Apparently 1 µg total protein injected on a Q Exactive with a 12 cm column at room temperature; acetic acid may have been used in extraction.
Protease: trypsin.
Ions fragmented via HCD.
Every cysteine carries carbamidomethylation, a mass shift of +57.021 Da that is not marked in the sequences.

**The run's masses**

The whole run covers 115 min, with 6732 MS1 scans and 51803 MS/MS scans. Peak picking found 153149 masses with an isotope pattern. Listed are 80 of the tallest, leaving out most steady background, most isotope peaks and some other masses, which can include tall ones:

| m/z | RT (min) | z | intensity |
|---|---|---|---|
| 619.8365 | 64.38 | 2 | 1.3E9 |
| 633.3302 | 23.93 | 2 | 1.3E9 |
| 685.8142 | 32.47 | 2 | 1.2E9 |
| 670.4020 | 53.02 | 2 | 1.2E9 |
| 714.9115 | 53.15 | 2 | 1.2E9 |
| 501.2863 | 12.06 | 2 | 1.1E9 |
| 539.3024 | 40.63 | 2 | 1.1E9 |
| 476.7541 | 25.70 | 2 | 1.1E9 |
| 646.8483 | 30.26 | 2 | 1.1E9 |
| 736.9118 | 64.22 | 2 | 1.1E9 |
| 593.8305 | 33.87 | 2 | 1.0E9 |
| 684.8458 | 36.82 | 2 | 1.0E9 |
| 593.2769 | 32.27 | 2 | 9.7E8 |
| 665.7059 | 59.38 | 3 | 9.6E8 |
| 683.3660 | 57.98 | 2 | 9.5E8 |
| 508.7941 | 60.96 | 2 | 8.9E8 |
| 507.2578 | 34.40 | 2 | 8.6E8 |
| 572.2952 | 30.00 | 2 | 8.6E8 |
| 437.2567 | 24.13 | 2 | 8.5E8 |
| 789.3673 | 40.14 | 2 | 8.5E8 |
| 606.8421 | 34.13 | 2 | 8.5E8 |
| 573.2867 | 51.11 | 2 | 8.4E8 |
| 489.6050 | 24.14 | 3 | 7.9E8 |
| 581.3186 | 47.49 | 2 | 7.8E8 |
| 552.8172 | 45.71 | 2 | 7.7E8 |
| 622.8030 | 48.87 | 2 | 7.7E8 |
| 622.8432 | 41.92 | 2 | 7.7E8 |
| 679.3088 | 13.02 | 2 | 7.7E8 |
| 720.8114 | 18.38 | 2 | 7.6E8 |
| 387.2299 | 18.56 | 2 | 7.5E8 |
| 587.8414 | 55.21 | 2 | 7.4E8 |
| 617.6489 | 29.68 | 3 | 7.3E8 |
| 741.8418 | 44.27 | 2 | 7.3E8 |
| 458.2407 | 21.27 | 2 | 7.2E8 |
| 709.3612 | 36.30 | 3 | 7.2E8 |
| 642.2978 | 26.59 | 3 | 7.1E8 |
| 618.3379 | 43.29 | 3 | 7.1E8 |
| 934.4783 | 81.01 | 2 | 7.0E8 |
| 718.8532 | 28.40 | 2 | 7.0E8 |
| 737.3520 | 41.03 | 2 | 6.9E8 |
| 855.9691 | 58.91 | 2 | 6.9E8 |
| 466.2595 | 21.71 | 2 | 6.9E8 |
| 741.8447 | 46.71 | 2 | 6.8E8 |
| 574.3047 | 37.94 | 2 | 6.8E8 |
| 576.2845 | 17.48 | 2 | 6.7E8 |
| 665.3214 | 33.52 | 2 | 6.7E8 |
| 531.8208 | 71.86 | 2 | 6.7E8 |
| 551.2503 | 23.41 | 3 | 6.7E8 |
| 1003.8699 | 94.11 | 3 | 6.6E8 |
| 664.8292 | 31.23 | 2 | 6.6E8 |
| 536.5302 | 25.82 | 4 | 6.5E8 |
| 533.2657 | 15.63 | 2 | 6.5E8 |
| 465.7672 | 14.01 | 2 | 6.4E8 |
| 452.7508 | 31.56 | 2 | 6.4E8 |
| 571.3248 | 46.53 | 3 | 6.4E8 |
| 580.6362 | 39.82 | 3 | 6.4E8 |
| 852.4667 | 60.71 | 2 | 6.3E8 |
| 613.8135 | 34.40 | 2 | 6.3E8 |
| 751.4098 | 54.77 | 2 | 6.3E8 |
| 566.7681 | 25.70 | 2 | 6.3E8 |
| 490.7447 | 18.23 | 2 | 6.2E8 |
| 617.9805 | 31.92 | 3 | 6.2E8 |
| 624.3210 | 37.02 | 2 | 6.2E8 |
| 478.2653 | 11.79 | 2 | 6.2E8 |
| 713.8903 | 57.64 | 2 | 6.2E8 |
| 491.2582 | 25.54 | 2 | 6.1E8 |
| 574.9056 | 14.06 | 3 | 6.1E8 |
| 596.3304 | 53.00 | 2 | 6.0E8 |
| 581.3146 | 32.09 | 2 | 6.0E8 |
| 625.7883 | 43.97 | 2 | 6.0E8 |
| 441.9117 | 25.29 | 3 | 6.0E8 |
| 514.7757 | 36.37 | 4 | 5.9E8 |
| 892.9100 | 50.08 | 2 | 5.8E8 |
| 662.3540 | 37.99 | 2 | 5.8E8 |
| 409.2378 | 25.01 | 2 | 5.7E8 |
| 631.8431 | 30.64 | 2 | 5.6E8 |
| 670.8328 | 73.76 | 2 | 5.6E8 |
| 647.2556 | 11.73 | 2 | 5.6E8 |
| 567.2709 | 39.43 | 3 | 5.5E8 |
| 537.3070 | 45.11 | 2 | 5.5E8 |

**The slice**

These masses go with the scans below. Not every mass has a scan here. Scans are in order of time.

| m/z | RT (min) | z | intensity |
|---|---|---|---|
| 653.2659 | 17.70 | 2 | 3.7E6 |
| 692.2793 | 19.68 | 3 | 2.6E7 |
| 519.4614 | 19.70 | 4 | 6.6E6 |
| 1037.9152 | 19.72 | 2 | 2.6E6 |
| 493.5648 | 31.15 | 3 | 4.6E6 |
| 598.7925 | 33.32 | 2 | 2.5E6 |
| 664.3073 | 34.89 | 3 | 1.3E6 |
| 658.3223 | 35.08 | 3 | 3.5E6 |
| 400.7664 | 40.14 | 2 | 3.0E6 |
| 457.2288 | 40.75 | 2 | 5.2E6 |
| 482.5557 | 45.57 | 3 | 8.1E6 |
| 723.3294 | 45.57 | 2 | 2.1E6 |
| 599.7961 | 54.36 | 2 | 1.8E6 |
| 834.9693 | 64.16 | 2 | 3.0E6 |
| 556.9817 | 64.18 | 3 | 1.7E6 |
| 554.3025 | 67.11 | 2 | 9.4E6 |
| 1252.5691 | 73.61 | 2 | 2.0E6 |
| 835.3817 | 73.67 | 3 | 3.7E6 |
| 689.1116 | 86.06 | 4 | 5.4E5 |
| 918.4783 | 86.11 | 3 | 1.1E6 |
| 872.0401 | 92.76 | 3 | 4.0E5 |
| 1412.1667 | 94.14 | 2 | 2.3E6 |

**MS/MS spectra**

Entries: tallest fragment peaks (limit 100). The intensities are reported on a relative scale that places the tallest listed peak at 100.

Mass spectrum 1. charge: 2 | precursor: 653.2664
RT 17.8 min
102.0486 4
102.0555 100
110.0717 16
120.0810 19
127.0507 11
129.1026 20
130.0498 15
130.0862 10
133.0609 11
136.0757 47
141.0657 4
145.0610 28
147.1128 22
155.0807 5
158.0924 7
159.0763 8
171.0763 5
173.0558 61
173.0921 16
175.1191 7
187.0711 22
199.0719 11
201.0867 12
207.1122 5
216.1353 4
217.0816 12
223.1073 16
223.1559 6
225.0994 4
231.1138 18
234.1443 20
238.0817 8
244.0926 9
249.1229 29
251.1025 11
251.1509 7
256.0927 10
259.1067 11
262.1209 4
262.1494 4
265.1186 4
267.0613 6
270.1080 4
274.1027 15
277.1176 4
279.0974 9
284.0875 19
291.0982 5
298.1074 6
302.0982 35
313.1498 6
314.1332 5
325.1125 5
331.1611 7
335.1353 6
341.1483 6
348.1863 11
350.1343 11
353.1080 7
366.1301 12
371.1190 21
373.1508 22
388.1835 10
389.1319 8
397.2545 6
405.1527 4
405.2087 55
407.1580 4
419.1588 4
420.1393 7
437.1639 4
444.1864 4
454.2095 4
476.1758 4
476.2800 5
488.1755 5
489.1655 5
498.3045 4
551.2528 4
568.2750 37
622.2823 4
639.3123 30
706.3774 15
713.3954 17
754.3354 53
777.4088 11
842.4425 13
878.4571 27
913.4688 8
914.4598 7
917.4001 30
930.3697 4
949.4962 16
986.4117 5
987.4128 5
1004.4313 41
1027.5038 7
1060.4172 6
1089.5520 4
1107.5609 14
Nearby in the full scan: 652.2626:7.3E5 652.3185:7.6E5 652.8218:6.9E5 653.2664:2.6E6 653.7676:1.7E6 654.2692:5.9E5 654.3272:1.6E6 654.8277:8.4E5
Peptide: DGESYDAYGNSK
Match confidence: very high
Fragment ions:
imm. E 102.0555
y1-H2O 129.1026
y1-NH3 130.0862
imm. Y 136.0757
a2 145.0610
y1 147.1128
int(GE-CO) 159.0763
b2 173.0558
int(GE) 187.0711
int(ES-H2O) 199.0719
y2-H2O 216.1353
int(ES) 217.0816
int(SY-CO) 223.1073
y2 234.1443
int(SY) 251.1025
a3 274.1027
int(YD) 279.0974
b3-H2O 284.0875
b3 302.0982
y3-NH3 331.1611
int(YGN) 335.1353
y3 348.1863
int(YDA) 350.1343
int(SYD) 366.1301
b4-H2O 371.1190
y4-NH3 388.1835
b4 389.1319
y4 405.2087
int(DAYG) 407.1580
int(GESY) 437.1639
y5 568.2750
y6-NH3 622.2823
y6 639.3123
y7 754.3354
y8 917.4001
y9-H2O 986.4117
y9-NH3 987.4128
y9 1004.4313
Probably co-isolated: EFNAESQTHLK/2 at m/z 652.32, with b2 277.1176, y3 397.2545, y4 498.3045, y6 713.3954, y7 842.4425, y8 913.4688

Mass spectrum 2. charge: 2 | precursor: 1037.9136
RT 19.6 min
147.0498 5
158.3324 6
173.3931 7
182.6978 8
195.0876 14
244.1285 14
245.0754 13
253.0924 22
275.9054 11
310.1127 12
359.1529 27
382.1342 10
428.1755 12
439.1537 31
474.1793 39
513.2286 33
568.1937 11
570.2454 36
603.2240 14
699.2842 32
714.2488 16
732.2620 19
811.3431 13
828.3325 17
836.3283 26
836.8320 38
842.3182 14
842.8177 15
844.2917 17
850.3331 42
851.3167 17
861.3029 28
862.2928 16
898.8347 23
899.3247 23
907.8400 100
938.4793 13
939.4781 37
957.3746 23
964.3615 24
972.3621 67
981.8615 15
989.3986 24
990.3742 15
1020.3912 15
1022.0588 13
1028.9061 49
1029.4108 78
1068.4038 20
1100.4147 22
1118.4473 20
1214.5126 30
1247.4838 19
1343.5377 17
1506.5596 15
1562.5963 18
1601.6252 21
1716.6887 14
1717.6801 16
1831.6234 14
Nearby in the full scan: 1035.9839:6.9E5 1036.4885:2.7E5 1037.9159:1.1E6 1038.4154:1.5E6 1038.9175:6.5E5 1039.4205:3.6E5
Peptide: KDDDEEEKEEEEGHDEL
Match confidence: very high
Fragment ions:
int(GH) 195.0876
b2 244.1285
int(DE) 245.0754
int(HD) 253.0924
int(GHD) 310.1127
b3 359.1529
int(HDE) 382.1342
int(EGHD) 439.1537
b4 474.1793
y4 513.2286
y5 570.2454
b5 603.2240
y6 699.2842
b6-H2O 714.2488
b6 732.2620
y7 828.3325
b7-NH3 844.2917
b14++ 850.3331
b7 861.3029
b15-H2O++ 898.8347
b15-NH3++ 899.3247
b15++ 907.8400
y8 957.3746
b16++ 972.3621
b8 989.3986
precursor-H2O++ 1028.9061
precursor-NH3++ 1029.4108
y9-H2O 1068.4038
b9-H2O 1100.4147
b9 1118.4473
y10 1214.5126
b10 1247.4838
y11 1343.5377
b13 1562.5963
y13 1601.6252
y14 1716.6887
y14 isotope 1717.6801

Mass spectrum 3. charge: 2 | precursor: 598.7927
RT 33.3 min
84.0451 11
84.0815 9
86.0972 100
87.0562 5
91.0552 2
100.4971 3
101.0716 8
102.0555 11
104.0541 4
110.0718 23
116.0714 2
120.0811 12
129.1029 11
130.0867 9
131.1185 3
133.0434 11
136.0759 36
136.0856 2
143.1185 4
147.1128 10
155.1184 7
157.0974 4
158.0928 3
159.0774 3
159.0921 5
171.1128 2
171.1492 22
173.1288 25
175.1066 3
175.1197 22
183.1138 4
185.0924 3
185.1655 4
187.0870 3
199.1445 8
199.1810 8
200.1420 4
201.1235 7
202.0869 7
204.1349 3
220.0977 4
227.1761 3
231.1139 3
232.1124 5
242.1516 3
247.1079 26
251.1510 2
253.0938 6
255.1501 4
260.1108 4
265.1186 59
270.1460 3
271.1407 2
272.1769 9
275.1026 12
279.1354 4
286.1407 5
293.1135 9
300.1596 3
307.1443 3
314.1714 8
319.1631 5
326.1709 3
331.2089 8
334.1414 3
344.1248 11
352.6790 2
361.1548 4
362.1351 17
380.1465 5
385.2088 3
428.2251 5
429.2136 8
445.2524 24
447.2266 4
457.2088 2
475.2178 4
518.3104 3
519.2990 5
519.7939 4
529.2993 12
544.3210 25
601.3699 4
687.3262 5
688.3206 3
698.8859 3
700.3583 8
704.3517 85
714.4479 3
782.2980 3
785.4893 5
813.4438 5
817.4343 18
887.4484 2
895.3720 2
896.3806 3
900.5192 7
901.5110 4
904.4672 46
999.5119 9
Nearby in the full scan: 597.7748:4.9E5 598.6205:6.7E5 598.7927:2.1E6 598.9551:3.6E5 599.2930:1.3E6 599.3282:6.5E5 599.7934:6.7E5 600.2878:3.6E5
Peptide: EYSICVNGVR
Match confidence: very high
Fragment ions:
imm. E-H2O 84.0451
imm. L/I 86.0972
imm. N 87.0562
a1 102.0555
int(GV-CO) 129.1029
imm. C(cam) 133.0434
imm. Y 136.0759
int(GV) 157.0974
y1-NH3 158.0928
int(SI-CO) 173.1288
y1 175.1197
int(SI-H2O) 183.1138
int(SI) 201.1235
a2 265.1186
int(VNG) 271.1407
b2-H2O 275.1026
b2 293.1135
y3 331.2089
y6++ 352.6790
int(SIC) 361.1548
b3-H2O 362.1351
b3 380.1465
y4-NH3 428.2251
y4 445.2524
b4-H2O 475.2178
y5 544.3210
y6-NH3 687.3262
y6 704.3517
y7 817.4343
y8-NH3 887.4484
y8 904.4672

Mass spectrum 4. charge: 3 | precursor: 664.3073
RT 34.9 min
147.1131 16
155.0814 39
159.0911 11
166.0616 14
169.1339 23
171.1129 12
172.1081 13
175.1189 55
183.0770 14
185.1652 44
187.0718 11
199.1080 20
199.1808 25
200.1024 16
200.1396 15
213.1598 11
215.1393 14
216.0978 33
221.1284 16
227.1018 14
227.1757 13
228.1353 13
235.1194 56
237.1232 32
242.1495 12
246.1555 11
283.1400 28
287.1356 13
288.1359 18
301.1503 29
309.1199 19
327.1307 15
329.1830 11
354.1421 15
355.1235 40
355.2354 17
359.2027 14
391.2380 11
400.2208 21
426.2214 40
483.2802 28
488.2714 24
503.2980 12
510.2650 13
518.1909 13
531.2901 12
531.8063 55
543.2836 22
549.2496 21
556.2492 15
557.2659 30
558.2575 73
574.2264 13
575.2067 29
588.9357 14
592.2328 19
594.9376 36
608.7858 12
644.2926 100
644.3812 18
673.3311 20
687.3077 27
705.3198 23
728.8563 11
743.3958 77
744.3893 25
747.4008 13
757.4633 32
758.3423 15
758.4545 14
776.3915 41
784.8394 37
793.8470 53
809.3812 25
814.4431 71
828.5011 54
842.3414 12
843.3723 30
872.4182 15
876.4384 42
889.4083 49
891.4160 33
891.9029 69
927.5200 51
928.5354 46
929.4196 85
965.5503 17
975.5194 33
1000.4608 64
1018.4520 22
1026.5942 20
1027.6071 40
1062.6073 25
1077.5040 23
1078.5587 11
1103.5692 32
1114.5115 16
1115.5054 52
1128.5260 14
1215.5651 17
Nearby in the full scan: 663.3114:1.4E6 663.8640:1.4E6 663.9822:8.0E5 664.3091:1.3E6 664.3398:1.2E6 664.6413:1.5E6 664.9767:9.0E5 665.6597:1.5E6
Peptide: QAGDYGLASQAGEVSMGGHR
Match confidence: very high
Fragment ions:
a2 172.1081
y1 175.1189
b2-NH3 183.0770
b2 200.1024
int(GLA) 242.1495
int(ASQ) 287.1356
int(GLAS) 329.1830
b4-H2O 354.1421
b4-NH3 355.1235
int(LASQ) 400.2208
y4 426.2214
b5-NH3 518.1909
y11-NH3++ 556.2492
y5 557.2659
b6-H2O 574.2264
b6-NH3 575.2067
b6 592.2328
y6 644.2926
b7-H2O 687.3077
b7 705.3198
y15++ 728.8563
b8-H2O 758.3423
y8 872.4182
y9 929.4196
y10 1000.4608
y11 1128.5260
y12 1215.5651

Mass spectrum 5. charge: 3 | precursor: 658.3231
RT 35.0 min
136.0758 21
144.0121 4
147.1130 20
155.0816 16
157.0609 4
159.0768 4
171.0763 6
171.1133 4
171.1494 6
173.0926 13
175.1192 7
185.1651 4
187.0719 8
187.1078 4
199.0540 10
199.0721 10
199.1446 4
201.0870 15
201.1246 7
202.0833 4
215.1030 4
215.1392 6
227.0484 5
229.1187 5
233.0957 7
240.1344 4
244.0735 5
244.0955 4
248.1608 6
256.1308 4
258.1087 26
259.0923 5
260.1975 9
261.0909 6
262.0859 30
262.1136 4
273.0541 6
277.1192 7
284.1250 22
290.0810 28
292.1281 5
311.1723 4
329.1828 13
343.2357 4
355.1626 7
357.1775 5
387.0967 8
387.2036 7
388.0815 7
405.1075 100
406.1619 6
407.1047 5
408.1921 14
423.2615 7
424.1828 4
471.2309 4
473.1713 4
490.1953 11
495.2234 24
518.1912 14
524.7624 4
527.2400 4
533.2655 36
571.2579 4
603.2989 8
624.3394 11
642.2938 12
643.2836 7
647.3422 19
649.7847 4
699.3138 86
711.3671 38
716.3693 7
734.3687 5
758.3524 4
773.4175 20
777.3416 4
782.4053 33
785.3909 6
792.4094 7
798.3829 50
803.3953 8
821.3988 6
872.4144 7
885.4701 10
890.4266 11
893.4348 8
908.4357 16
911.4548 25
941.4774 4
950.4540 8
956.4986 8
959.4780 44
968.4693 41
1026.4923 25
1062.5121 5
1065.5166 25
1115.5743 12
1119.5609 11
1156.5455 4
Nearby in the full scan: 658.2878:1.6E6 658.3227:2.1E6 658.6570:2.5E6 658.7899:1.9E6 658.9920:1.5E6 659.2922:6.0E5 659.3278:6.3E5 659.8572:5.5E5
Peptide: KFEEISSSPGEASSNYLK
Match confidence: very high
Fragment ions:
imm. Y 136.0758
y1 147.1130
int(GEA) 258.1087
y2 260.1975
int(PGE) 284.1250
int(PGEA) 355.1626
b3-H2O 387.2036
int(FEE) 406.1619
y3 423.2615
y10++ 533.2655
y5 624.3394
b5 647.3422
y6 711.3671
b6-H2O 716.3693
b6 734.3687
y7 782.4053
b7-H2O 803.3953
b7 821.3988
b8-H2O 890.4266
y8-H2O 893.4348
b8 908.4357
y8 911.4548
y9-H2O 950.4540
y9 968.4693
b10 1062.5121
y10 1065.5166

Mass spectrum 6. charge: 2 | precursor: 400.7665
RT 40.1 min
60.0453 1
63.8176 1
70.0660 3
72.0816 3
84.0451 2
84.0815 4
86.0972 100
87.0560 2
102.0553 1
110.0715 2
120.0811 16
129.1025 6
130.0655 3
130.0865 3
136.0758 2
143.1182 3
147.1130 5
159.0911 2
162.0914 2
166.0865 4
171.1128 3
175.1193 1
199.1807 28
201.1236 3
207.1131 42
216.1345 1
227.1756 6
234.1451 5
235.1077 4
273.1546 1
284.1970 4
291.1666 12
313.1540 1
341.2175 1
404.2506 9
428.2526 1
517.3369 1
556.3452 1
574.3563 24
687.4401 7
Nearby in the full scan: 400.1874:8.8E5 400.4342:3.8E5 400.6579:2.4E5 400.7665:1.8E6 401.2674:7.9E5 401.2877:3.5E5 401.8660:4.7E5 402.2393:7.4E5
Peptide: LLGIIGSK
Match confidence: very high
Fragment ions:
imm. S 60.0453
imm. K-NH3 84.0815
imm. L/I 86.0972
y1-H2O 129.1025
y1-NH3 130.0865
int(LG-CO) 143.1182
y1 147.1130
int(LG) 171.1128
a2 199.1807
y2-H2O 216.1345
b2 227.1756
y2 234.1451
y3-H2O 273.1546
b3 284.1970
y3 291.1666
int(GIIG) 341.2175
y4 404.2506
y5 517.3369
y6-H2O 556.3452
y6 574.3563
y7 687.4401

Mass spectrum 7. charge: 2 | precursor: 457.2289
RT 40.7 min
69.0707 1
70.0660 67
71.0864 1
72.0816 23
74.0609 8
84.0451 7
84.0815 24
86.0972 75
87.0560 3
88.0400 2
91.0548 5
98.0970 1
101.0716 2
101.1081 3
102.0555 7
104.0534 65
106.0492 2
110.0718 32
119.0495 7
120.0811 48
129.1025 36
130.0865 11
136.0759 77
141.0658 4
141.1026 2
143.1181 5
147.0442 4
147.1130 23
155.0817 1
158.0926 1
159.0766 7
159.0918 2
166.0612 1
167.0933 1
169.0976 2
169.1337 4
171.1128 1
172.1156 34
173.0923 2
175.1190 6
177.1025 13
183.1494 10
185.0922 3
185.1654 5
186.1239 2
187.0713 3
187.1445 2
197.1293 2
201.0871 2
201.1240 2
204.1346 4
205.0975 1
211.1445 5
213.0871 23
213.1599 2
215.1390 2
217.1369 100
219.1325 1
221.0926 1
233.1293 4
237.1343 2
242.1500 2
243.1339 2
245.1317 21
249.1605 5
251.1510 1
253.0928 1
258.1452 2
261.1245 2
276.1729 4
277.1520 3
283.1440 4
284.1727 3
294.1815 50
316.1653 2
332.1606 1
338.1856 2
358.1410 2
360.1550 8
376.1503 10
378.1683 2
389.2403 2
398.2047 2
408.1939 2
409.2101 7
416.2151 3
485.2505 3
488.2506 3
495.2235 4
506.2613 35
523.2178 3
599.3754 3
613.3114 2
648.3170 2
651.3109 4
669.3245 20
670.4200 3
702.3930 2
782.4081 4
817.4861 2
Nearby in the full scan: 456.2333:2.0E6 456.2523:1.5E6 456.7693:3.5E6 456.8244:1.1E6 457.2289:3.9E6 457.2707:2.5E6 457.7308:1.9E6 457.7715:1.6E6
Peptide: MLYPDFK
Match confidence: very high
Fragment ions:
imm. P 70.0660
imm. K-NH3 84.0815
imm. L/I 86.0972
imm. D 88.0400
imm. K 101.1081
imm. M 104.0534
imm. F 120.0811
y1-H2O 129.1025
y1-NH3 130.0865
imm. Y 136.0759
y1 147.1130
int(PD-CO) 185.0922
int(PD) 213.0871
a2 217.1369
int(YP-CO) 233.1293
b2 245.1317
int(YP) 261.1245
y2-H2O 276.1729
y2-NH3 277.1520
y2 294.1815
int(PDF) 360.1550
int(YPD) 376.1503
b3 408.1939
y3 409.2101
y4-H2O 488.2506
y4 506.2613
int(YPDF) 523.2178
y5-H2O 651.3109
y5 669.3245
y6 782.4081

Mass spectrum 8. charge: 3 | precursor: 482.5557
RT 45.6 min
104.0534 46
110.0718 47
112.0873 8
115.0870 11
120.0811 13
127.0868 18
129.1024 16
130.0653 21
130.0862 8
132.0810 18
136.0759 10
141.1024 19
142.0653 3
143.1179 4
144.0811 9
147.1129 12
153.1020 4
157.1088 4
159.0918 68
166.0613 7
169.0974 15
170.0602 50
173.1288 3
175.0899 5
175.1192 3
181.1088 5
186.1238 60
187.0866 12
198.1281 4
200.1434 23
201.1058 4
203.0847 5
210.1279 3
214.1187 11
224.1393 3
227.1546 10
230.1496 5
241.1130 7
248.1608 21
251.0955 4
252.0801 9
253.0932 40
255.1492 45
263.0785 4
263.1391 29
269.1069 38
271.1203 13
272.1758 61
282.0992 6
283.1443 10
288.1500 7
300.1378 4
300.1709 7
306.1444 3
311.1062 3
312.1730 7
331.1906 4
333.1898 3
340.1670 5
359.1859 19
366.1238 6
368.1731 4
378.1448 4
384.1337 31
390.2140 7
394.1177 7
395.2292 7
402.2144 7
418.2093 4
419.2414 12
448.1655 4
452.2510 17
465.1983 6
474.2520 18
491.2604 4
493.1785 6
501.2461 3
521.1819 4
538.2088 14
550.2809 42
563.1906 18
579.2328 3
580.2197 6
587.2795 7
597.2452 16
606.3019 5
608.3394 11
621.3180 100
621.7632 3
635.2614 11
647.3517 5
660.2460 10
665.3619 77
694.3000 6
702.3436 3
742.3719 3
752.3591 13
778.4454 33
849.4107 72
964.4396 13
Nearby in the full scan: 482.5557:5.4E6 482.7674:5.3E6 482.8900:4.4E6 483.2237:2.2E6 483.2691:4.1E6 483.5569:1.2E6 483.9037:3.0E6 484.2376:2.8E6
Peptide: NVMHDPMAMRPF
Match confidence: very high
Fragment ions:
imm. M 104.0534
imm. H 110.0718
imm. R-NH3 112.0873
imm. F 120.0811
a2 186.1238
b2 214.1187
y2 263.1391
int(PMA) 300.1378
int(AMR) 359.1859
y6-NH3++ 368.1731
int(MHD) 384.1337
y3-NH3 402.2144
y3 419.2414
y4 550.2809
b5-H2O 579.2328
b5-NH3 580.2197
int(PMAMR) 587.2795
b5 597.2452
y5 621.3180
b6 694.3000
y6 752.3591
y7 849.4107
y8 964.4396

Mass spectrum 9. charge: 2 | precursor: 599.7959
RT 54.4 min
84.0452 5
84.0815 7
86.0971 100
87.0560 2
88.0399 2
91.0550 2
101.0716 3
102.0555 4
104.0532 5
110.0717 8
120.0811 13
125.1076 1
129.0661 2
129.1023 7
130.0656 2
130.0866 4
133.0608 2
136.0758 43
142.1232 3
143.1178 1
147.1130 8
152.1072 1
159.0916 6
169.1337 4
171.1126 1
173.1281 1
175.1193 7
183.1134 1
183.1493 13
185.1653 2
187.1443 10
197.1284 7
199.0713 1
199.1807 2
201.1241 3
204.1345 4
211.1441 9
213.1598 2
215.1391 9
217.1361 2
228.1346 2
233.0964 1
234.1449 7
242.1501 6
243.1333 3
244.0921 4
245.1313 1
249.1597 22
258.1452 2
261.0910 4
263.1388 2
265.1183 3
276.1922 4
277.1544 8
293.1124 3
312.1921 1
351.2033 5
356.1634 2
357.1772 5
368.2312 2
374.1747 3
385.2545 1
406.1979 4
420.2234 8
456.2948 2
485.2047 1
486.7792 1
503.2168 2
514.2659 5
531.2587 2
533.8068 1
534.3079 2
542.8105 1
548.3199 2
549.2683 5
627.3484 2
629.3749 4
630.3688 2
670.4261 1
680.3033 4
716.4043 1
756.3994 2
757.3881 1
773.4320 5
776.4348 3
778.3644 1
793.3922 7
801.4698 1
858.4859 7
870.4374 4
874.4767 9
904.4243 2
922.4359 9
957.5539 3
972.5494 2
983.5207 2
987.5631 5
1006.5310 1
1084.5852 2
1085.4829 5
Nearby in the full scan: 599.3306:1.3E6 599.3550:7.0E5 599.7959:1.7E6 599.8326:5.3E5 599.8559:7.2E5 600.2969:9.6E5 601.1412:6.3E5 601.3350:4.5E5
Peptide: IYELMEWSK
Match confidence: very high
Fragment ions:
imm. E-H2O 84.0452
imm. K-NH3 84.0815
imm. L/I 86.0971
imm. E 102.0555
imm. M 104.0532
y1-H2O 129.1023
y1-NH3 130.0866
imm. Y 136.0758
y1 147.1130
imm. W 159.0916
int(EL-CO) 215.1391
int(LM-CO) 217.1361
int(ME-CO) 233.0964
y2 234.1449
int(EL) 243.1333
int(LM) 245.1313
a2 249.1597
int(ME) 261.0910
int(YE-CO) 265.1183
b2 277.1544
int(YE) 293.1124
int(ELM-H2O) 356.1634
int(ELM) 374.1747
b3 406.1979
y3 420.2234
int(ELME) 503.2168
y4-H2O 531.2587
y4 549.2683
y5 680.3033
y6 793.3922
y7-H2O 904.4243
y7 922.4359
Probably co-isolated: LPLTGSPFPLR/2 at m/z 599.35, with y1 175.1193, b2 211.1441, y3 385.2545, y5 629.3749, y6 716.4043, y7 773.4320, y8 874.4767, y9 987.5631

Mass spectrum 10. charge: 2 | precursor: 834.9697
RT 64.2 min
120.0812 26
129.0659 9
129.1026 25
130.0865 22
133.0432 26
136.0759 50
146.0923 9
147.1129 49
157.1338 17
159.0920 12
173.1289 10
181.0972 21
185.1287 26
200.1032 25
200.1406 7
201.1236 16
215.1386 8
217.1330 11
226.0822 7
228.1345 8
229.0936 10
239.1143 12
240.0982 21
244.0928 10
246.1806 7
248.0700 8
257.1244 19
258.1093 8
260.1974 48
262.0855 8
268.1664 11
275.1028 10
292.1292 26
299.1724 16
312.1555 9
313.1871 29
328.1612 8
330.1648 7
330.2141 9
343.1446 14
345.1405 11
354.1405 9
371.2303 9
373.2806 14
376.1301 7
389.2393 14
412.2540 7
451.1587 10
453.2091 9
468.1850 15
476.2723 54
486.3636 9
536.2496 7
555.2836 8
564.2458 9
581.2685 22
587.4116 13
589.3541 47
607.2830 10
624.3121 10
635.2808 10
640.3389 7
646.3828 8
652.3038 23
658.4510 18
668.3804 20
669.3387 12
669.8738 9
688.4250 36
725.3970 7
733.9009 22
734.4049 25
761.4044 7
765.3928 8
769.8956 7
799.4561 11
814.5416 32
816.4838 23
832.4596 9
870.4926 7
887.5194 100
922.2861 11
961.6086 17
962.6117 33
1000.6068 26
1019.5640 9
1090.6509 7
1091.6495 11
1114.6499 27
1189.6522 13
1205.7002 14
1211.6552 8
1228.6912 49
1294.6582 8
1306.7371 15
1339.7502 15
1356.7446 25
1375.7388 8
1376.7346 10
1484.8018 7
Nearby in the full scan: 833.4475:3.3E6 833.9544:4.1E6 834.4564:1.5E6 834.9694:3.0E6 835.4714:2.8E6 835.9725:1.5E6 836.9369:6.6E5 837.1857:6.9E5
Peptide: LAQQNNIAQVLSELK
Match confidence: very high
Fragment ions:
y1-H2O 129.1026
y1-NH3 130.0865
y1 147.1129
a2 157.1338
b2 185.1287
int(AQ) 200.1032
int(NI-CO) 200.1406
int(NI) 228.1345
int(NN) 229.0936
int(QQ) 257.1244
y2 260.1974
int(NIA) 299.1724
int(LSE-H2O) 312.1555
b3 313.1871
int(AQQ) 328.1612
int(LSE) 330.1648
y3-H2O 371.2303
y3 389.2393
int(IAQV) 412.2540
y4 476.2723
b5 555.2836
y5 589.3541
b6-NH3 652.3038
b6 669.3387
y12-H2O++ 669.8738
y6 688.4250
y13-H2O++ 733.9009
y13-H2O++ isotope 734.4049
b7-NH3 765.3928
y7-NH3 799.4561
y7 816.4838
y8-NH3 870.4926
y8 887.5194
y9 1000.6068
y10 1114.6499
y11-NH3 1211.6552
y11 1228.6912
y12 1356.7446
y13 1484.8018
Probably co-isolated: ISCTNEFGVATLLIK/2 at m/z 833.45, with b2 201.1236, y3 373.2806, y4 486.3636, y5 587.4116, y6 658.4510, y8 814.5416, y9 961.6086, y10 1090.6509

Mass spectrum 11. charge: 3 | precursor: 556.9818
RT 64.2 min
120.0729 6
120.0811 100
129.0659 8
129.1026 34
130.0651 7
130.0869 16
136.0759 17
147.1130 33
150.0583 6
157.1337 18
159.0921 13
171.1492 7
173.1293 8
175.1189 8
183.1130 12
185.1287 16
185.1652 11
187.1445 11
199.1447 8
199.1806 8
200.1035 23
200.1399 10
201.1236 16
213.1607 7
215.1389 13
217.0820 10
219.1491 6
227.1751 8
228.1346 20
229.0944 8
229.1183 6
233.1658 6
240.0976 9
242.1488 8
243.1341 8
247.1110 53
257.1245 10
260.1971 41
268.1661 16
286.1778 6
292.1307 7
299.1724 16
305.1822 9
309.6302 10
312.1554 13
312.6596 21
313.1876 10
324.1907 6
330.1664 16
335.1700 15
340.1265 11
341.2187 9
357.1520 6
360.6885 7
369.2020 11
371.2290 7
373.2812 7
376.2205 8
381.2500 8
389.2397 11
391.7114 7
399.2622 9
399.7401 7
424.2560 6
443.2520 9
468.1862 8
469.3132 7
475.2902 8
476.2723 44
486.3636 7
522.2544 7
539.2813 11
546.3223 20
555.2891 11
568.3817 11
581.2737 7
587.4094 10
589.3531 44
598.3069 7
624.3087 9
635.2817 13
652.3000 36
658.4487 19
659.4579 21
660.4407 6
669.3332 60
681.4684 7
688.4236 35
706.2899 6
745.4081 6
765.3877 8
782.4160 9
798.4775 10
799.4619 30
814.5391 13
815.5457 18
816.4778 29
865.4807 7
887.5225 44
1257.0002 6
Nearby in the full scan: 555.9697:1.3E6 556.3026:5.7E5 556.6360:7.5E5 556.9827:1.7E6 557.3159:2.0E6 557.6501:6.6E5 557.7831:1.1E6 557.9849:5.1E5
Same neutral mass as scan 10, in a different charge state and at about the same time. Recurring here: scan 10's y1, y2, y3, y4, y5, y6, y7 and y8.
Peptide: LAQQNNIAQVLSELK
Match confidence: very high
Fragment ions:
y1-H2O 129.1026
y1-NH3 130.0869
y1 147.1130
a2 157.1337
b2 185.1287
y2 260.1971
y5-H2O++ 286.1778
int(NIA) 299.1724
int(LSE-H2O) 312.1554
b3 313.1876
int(LSE) 330.1664
int(QVL) 341.2187
int(QNN) 357.1520
y3-H2O 371.2290
y3 389.2397
y7-H2O++ 399.7401
int(LSEL) 443.2520
y4 476.2723
b5 555.2891
y5 589.3531
b6-NH3 652.3000
b6 669.3332
y6 688.4236
b7-NH3 765.3877
b7 782.4160
y7-H2O 798.4775
y7-NH3 799.4619
y7 816.4778
y8 887.5225

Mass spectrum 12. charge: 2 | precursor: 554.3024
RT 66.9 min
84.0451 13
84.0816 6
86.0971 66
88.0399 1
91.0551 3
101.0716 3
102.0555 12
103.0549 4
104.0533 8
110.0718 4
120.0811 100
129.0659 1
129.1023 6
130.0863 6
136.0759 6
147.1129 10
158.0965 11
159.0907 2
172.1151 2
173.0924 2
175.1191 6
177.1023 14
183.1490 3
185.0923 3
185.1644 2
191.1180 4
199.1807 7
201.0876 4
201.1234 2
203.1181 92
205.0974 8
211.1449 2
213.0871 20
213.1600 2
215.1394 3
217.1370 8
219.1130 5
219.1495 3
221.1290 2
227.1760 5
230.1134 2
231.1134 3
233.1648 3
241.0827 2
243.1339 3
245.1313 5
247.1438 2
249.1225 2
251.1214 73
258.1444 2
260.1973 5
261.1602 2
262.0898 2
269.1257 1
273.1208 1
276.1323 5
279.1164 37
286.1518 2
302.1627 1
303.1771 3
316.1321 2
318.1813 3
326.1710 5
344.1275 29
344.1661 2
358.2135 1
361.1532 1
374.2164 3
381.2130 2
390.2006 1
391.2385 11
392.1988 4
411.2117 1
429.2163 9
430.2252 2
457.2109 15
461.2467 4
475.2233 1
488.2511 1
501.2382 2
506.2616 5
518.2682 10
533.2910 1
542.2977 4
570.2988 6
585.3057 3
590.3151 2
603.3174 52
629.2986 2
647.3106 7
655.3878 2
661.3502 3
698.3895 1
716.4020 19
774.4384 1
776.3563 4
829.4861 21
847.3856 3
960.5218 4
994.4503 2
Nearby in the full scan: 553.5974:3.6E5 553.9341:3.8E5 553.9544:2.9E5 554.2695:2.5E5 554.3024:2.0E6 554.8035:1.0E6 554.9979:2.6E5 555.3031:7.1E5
Peptide: FMILPDMLK
Match confidence: very high
Fragment ions:
imm. K-NH3 84.0816
imm. L/I 86.0971
imm. D 88.0399
imm. M 104.0533
imm. F 120.0811
y1-H2O 129.1023
y1-NH3 130.0863
y1 147.1129
int(LP-CO) 183.1490
int(PD-CO) 185.0923
int(IL-CO) 199.1807
int(LP) 211.1449
int(PD) 213.0871
int(MI-CO) 217.1370
int(IL) 227.1760
int(MI) 245.1313
a2 251.1214
y2 260.1973
b2 279.1164
y5++ 302.1627
int(LPD) 326.1710
int(PDM) 344.1275
int(MIL) 358.2135
y3 391.2385
b3 392.1988
int(LPDM) 457.2109
y4-H2O 488.2511
y4 506.2616
y5-H2O 585.3057
y5 603.3174
y6-H2O 698.3895
y6 716.4020
y7 829.4861
y8 960.5218
Probably co-isolated: GFAFIEFAEEGSAQR/3 at m/z 553.60, with y1 175.1191, b2 205.0974, b3 276.1323, y2 303.1771, y3 374.2164, y4 461.2467, y5 518.2682, y6 647.3106, y7 776.3563, y8 847.3856

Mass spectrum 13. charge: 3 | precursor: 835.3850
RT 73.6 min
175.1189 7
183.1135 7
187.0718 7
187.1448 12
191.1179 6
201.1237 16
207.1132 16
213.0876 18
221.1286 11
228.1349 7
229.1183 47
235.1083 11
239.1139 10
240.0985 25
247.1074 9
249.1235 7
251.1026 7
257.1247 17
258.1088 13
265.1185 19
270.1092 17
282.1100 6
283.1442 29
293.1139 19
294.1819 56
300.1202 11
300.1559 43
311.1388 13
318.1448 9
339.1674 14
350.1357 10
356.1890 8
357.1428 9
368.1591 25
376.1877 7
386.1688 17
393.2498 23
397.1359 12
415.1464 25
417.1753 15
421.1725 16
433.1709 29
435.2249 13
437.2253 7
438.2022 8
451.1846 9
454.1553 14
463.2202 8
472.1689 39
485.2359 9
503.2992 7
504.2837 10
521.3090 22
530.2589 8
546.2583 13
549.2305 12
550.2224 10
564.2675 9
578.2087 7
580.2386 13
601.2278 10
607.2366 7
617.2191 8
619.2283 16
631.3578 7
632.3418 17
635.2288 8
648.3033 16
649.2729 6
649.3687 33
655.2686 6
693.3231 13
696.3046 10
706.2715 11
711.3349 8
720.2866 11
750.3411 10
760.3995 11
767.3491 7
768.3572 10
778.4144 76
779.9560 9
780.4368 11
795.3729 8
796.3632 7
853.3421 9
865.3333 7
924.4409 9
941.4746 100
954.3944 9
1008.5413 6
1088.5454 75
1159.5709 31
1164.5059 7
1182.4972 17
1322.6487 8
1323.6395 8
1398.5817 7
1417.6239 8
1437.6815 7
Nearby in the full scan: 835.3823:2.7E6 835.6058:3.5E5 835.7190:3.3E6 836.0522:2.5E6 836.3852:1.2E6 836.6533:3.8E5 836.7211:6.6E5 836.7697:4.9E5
Peptide: IDAYTFGPDSDYAFYEQQVFK
Match confidence: very high
Fragment ions:
int(DA) 187.0718
a2 201.1237
int(AY-CO) 207.1132
int(PD) 213.0876
int(TF-CO) 221.1286
int(QV) 228.1349
b2 229.1183
int(AY) 235.1083
int(EQ-H2O) 240.0985
int(YT-H2O) 247.1074
int(TF) 249.1235
int(QQ) 257.1247
int(EQ) 258.1088
int(YT) 265.1185
int(GPD) 270.1092
int(PDS-H2O) 282.1100
int(FY-CO) 283.1442
int(YE) 293.1139
y2 294.1819
int(PDS) 300.1202
b3 300.1559
int(FY) 311.1388
int(DAY) 350.1357
int(GPDS) 357.1428
int(EQQ-H2O) 368.1591
int(EQQ) 386.1688
y3 393.2498
int(PDSD) 415.1464
int(FGPD) 417.1753
int(YEQ) 421.1725
a4 435.2249
int(DAYT) 451.1846
b4 463.2202
int(EQQV) 485.2359
y4-H2O 503.2992
y4-NH3 504.2837
y4 521.3090
b5-H2O 546.2583
int(YEQQ) 549.2305
b5 564.2675
int(PDSDY) 578.2087
y5-NH3 632.3418
y5 649.3687
b6-H2O 693.3231
b6 711.3349
b7-H2O 750.3411
y6-H2O 760.3995
b7 768.3572
y6 778.4144
y7-NH3 924.4409
y7 941.4746
y8 1088.5454
y9 1159.5709
b11 1182.4972
y10 1322.6487
b13-H2O 1398.5817
y11 1437.6815

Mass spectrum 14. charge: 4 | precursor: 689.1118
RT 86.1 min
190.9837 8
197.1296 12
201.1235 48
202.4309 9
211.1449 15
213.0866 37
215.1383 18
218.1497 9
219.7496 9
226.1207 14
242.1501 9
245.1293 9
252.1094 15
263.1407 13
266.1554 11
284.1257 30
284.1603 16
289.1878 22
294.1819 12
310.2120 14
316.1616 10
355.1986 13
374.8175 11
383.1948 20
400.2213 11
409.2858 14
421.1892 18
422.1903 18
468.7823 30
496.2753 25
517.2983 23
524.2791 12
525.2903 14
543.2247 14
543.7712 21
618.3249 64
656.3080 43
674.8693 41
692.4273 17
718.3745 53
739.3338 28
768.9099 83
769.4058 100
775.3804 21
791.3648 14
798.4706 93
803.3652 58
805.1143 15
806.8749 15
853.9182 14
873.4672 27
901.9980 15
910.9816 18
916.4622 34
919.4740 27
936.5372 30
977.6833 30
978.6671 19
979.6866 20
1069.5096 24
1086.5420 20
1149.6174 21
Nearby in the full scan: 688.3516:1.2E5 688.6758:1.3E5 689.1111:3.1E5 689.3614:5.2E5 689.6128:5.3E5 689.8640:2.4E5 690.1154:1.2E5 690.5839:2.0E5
Peptide: LPDAVCFLSTLTSLGENHPAIVEAAK
Match confidence: very high
Fragment ions:
int(TL-H2O) 197.1296
y2-NH3 201.1235
b2 211.1449
int(PD) 213.0866
int(TL) 215.1383
y2 218.1497
int(NH) 252.1094
int(PDA) 284.1257
y3 289.1878
int(PDAV) 383.1948
y4-H2O 400.2213
int(CFL) 421.1892
b5 496.2753
y5 517.2983
y10++ 525.2903
int(PDAVC) 543.2247
y12++ 618.3249
b6 656.3080
y13++ 674.8693
y14++ 718.3745
y15++ 768.9099
y15++ isotope 769.4058
a7 775.3804
y8 798.4706
b7 803.3652
y18-NH3++ 910.9816
b8 916.4622
y18++ 919.4740
b10-H2O 1086.5420

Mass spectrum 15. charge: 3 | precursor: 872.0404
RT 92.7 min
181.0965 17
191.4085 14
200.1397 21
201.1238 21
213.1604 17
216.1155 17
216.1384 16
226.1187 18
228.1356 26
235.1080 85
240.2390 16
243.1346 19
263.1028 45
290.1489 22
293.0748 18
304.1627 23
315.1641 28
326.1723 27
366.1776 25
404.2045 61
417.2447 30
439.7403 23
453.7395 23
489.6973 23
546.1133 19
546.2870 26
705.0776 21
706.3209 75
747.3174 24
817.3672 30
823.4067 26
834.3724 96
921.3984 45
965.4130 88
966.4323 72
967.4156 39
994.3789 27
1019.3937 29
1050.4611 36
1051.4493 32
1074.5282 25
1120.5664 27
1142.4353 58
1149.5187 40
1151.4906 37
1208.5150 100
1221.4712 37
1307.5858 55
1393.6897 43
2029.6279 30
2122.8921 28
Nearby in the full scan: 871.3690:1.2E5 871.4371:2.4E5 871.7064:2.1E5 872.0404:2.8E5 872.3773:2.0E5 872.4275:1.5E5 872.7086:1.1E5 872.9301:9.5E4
Peptide: ELHDMFMDMAMLVESQGEMVDR
Match confidence: high
Fragment ions:
b2 243.1346
y2 290.1489
int(LHD) 366.1776
y6 706.3209
y7-NH3 817.3672
y7 834.3724
y8 921.3984
b8 1019.3937
y9 1050.4611
y18-H2O++ 1051.4493
y10 1149.5187
b10 1221.4712

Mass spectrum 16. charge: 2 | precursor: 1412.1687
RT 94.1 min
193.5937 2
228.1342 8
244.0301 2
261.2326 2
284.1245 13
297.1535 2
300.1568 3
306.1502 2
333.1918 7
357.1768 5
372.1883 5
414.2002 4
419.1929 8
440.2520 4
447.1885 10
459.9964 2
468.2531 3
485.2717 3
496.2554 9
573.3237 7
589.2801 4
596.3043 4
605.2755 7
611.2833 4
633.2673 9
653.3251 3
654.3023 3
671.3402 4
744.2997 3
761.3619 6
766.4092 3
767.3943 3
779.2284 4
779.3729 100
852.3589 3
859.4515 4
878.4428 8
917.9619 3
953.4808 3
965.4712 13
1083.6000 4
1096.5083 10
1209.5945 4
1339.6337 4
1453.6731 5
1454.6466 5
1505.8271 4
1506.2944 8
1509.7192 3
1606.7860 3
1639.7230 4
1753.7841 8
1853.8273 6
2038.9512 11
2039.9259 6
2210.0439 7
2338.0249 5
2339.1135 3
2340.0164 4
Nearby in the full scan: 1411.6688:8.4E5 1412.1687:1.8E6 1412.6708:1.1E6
Peptide: GSINLEGLGEVN(deam)WDELMSVPADYWK
Match confidence: low
Competing matches: GSINLEGLGEVNWDELMSVPADYWK at M+1 (very low)
Either deamidation, or the instrument picked a heavier isotope.
Fragment ions for the first candidate:
int(IN) 228.1342
int(PAD) 284.1245
int(LEG) 300.1568
y2 333.1918
int(NLE) 357.1768
b4 372.1883
int(NLEG) 414.2002
int(PADY) 447.1885
b5-NH3 468.2531
b5 485.2717
y3 496.2554
b6-H2O 596.3043
y4 611.2833
int(PADYW) 633.2673
b7-H2O 653.3251
b7-NH3 654.3023
b7 671.3402
y6-H2O 761.3619
b8-H2O 766.4092
b8-NH3 767.3943
y6 779.3729
y7 878.4428
y8 965.4712
y9 1096.5083
y10 1209.5945
y12 1453.6731
y13 1639.7230
y15 1853.8273
y17 2039.9259
y19 2210.0439

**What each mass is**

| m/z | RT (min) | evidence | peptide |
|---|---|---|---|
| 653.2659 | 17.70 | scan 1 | DGESYDAYGNSK |
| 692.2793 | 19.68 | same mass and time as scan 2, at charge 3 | KDDDEEEKEEEEGHDEL |
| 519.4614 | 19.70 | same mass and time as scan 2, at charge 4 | KDDDEEEKEEEEGHDEL |
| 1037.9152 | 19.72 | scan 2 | KDDDEEEKEEEEGHDEL |
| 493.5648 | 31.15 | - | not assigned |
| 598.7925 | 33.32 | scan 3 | EYSICVNGVR |
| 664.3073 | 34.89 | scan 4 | QAGDYGLASQAGEVSMGGHR |
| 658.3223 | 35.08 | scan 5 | KFEEISSSPGEASSNYLK |
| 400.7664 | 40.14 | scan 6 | LLGIIGSK |
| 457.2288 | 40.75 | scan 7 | MLYPDFK |
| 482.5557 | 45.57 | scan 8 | NVMHDPMAMRPF |
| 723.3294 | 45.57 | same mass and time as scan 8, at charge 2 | NVMHDPMAMRPF |
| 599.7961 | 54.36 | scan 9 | IYELMEWSK |
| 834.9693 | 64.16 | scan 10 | LAQQNNIAQVLSELK |
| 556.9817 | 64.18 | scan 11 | LAQQNNIAQVLSELK |
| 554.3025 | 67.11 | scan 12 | FMILPDMLK |
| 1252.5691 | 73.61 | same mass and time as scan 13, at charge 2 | IDAYTFGPDSDYAFYEQQVFK |
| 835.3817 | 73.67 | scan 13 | IDAYTFGPDSDYAFYEQQVFK |
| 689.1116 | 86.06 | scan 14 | LPDAVCFLSTLTSLGENHPAIVEAAK |
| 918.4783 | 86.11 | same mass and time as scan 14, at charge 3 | LPDAVCFLSTLTSLGENHPAIVEAAK |
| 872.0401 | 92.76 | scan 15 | ELHDMFMDMAMLVESQGEMVDR |
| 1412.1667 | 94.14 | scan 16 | GSINLEGLGEVN(deam)WDELMSVPADYWK (only a guess) |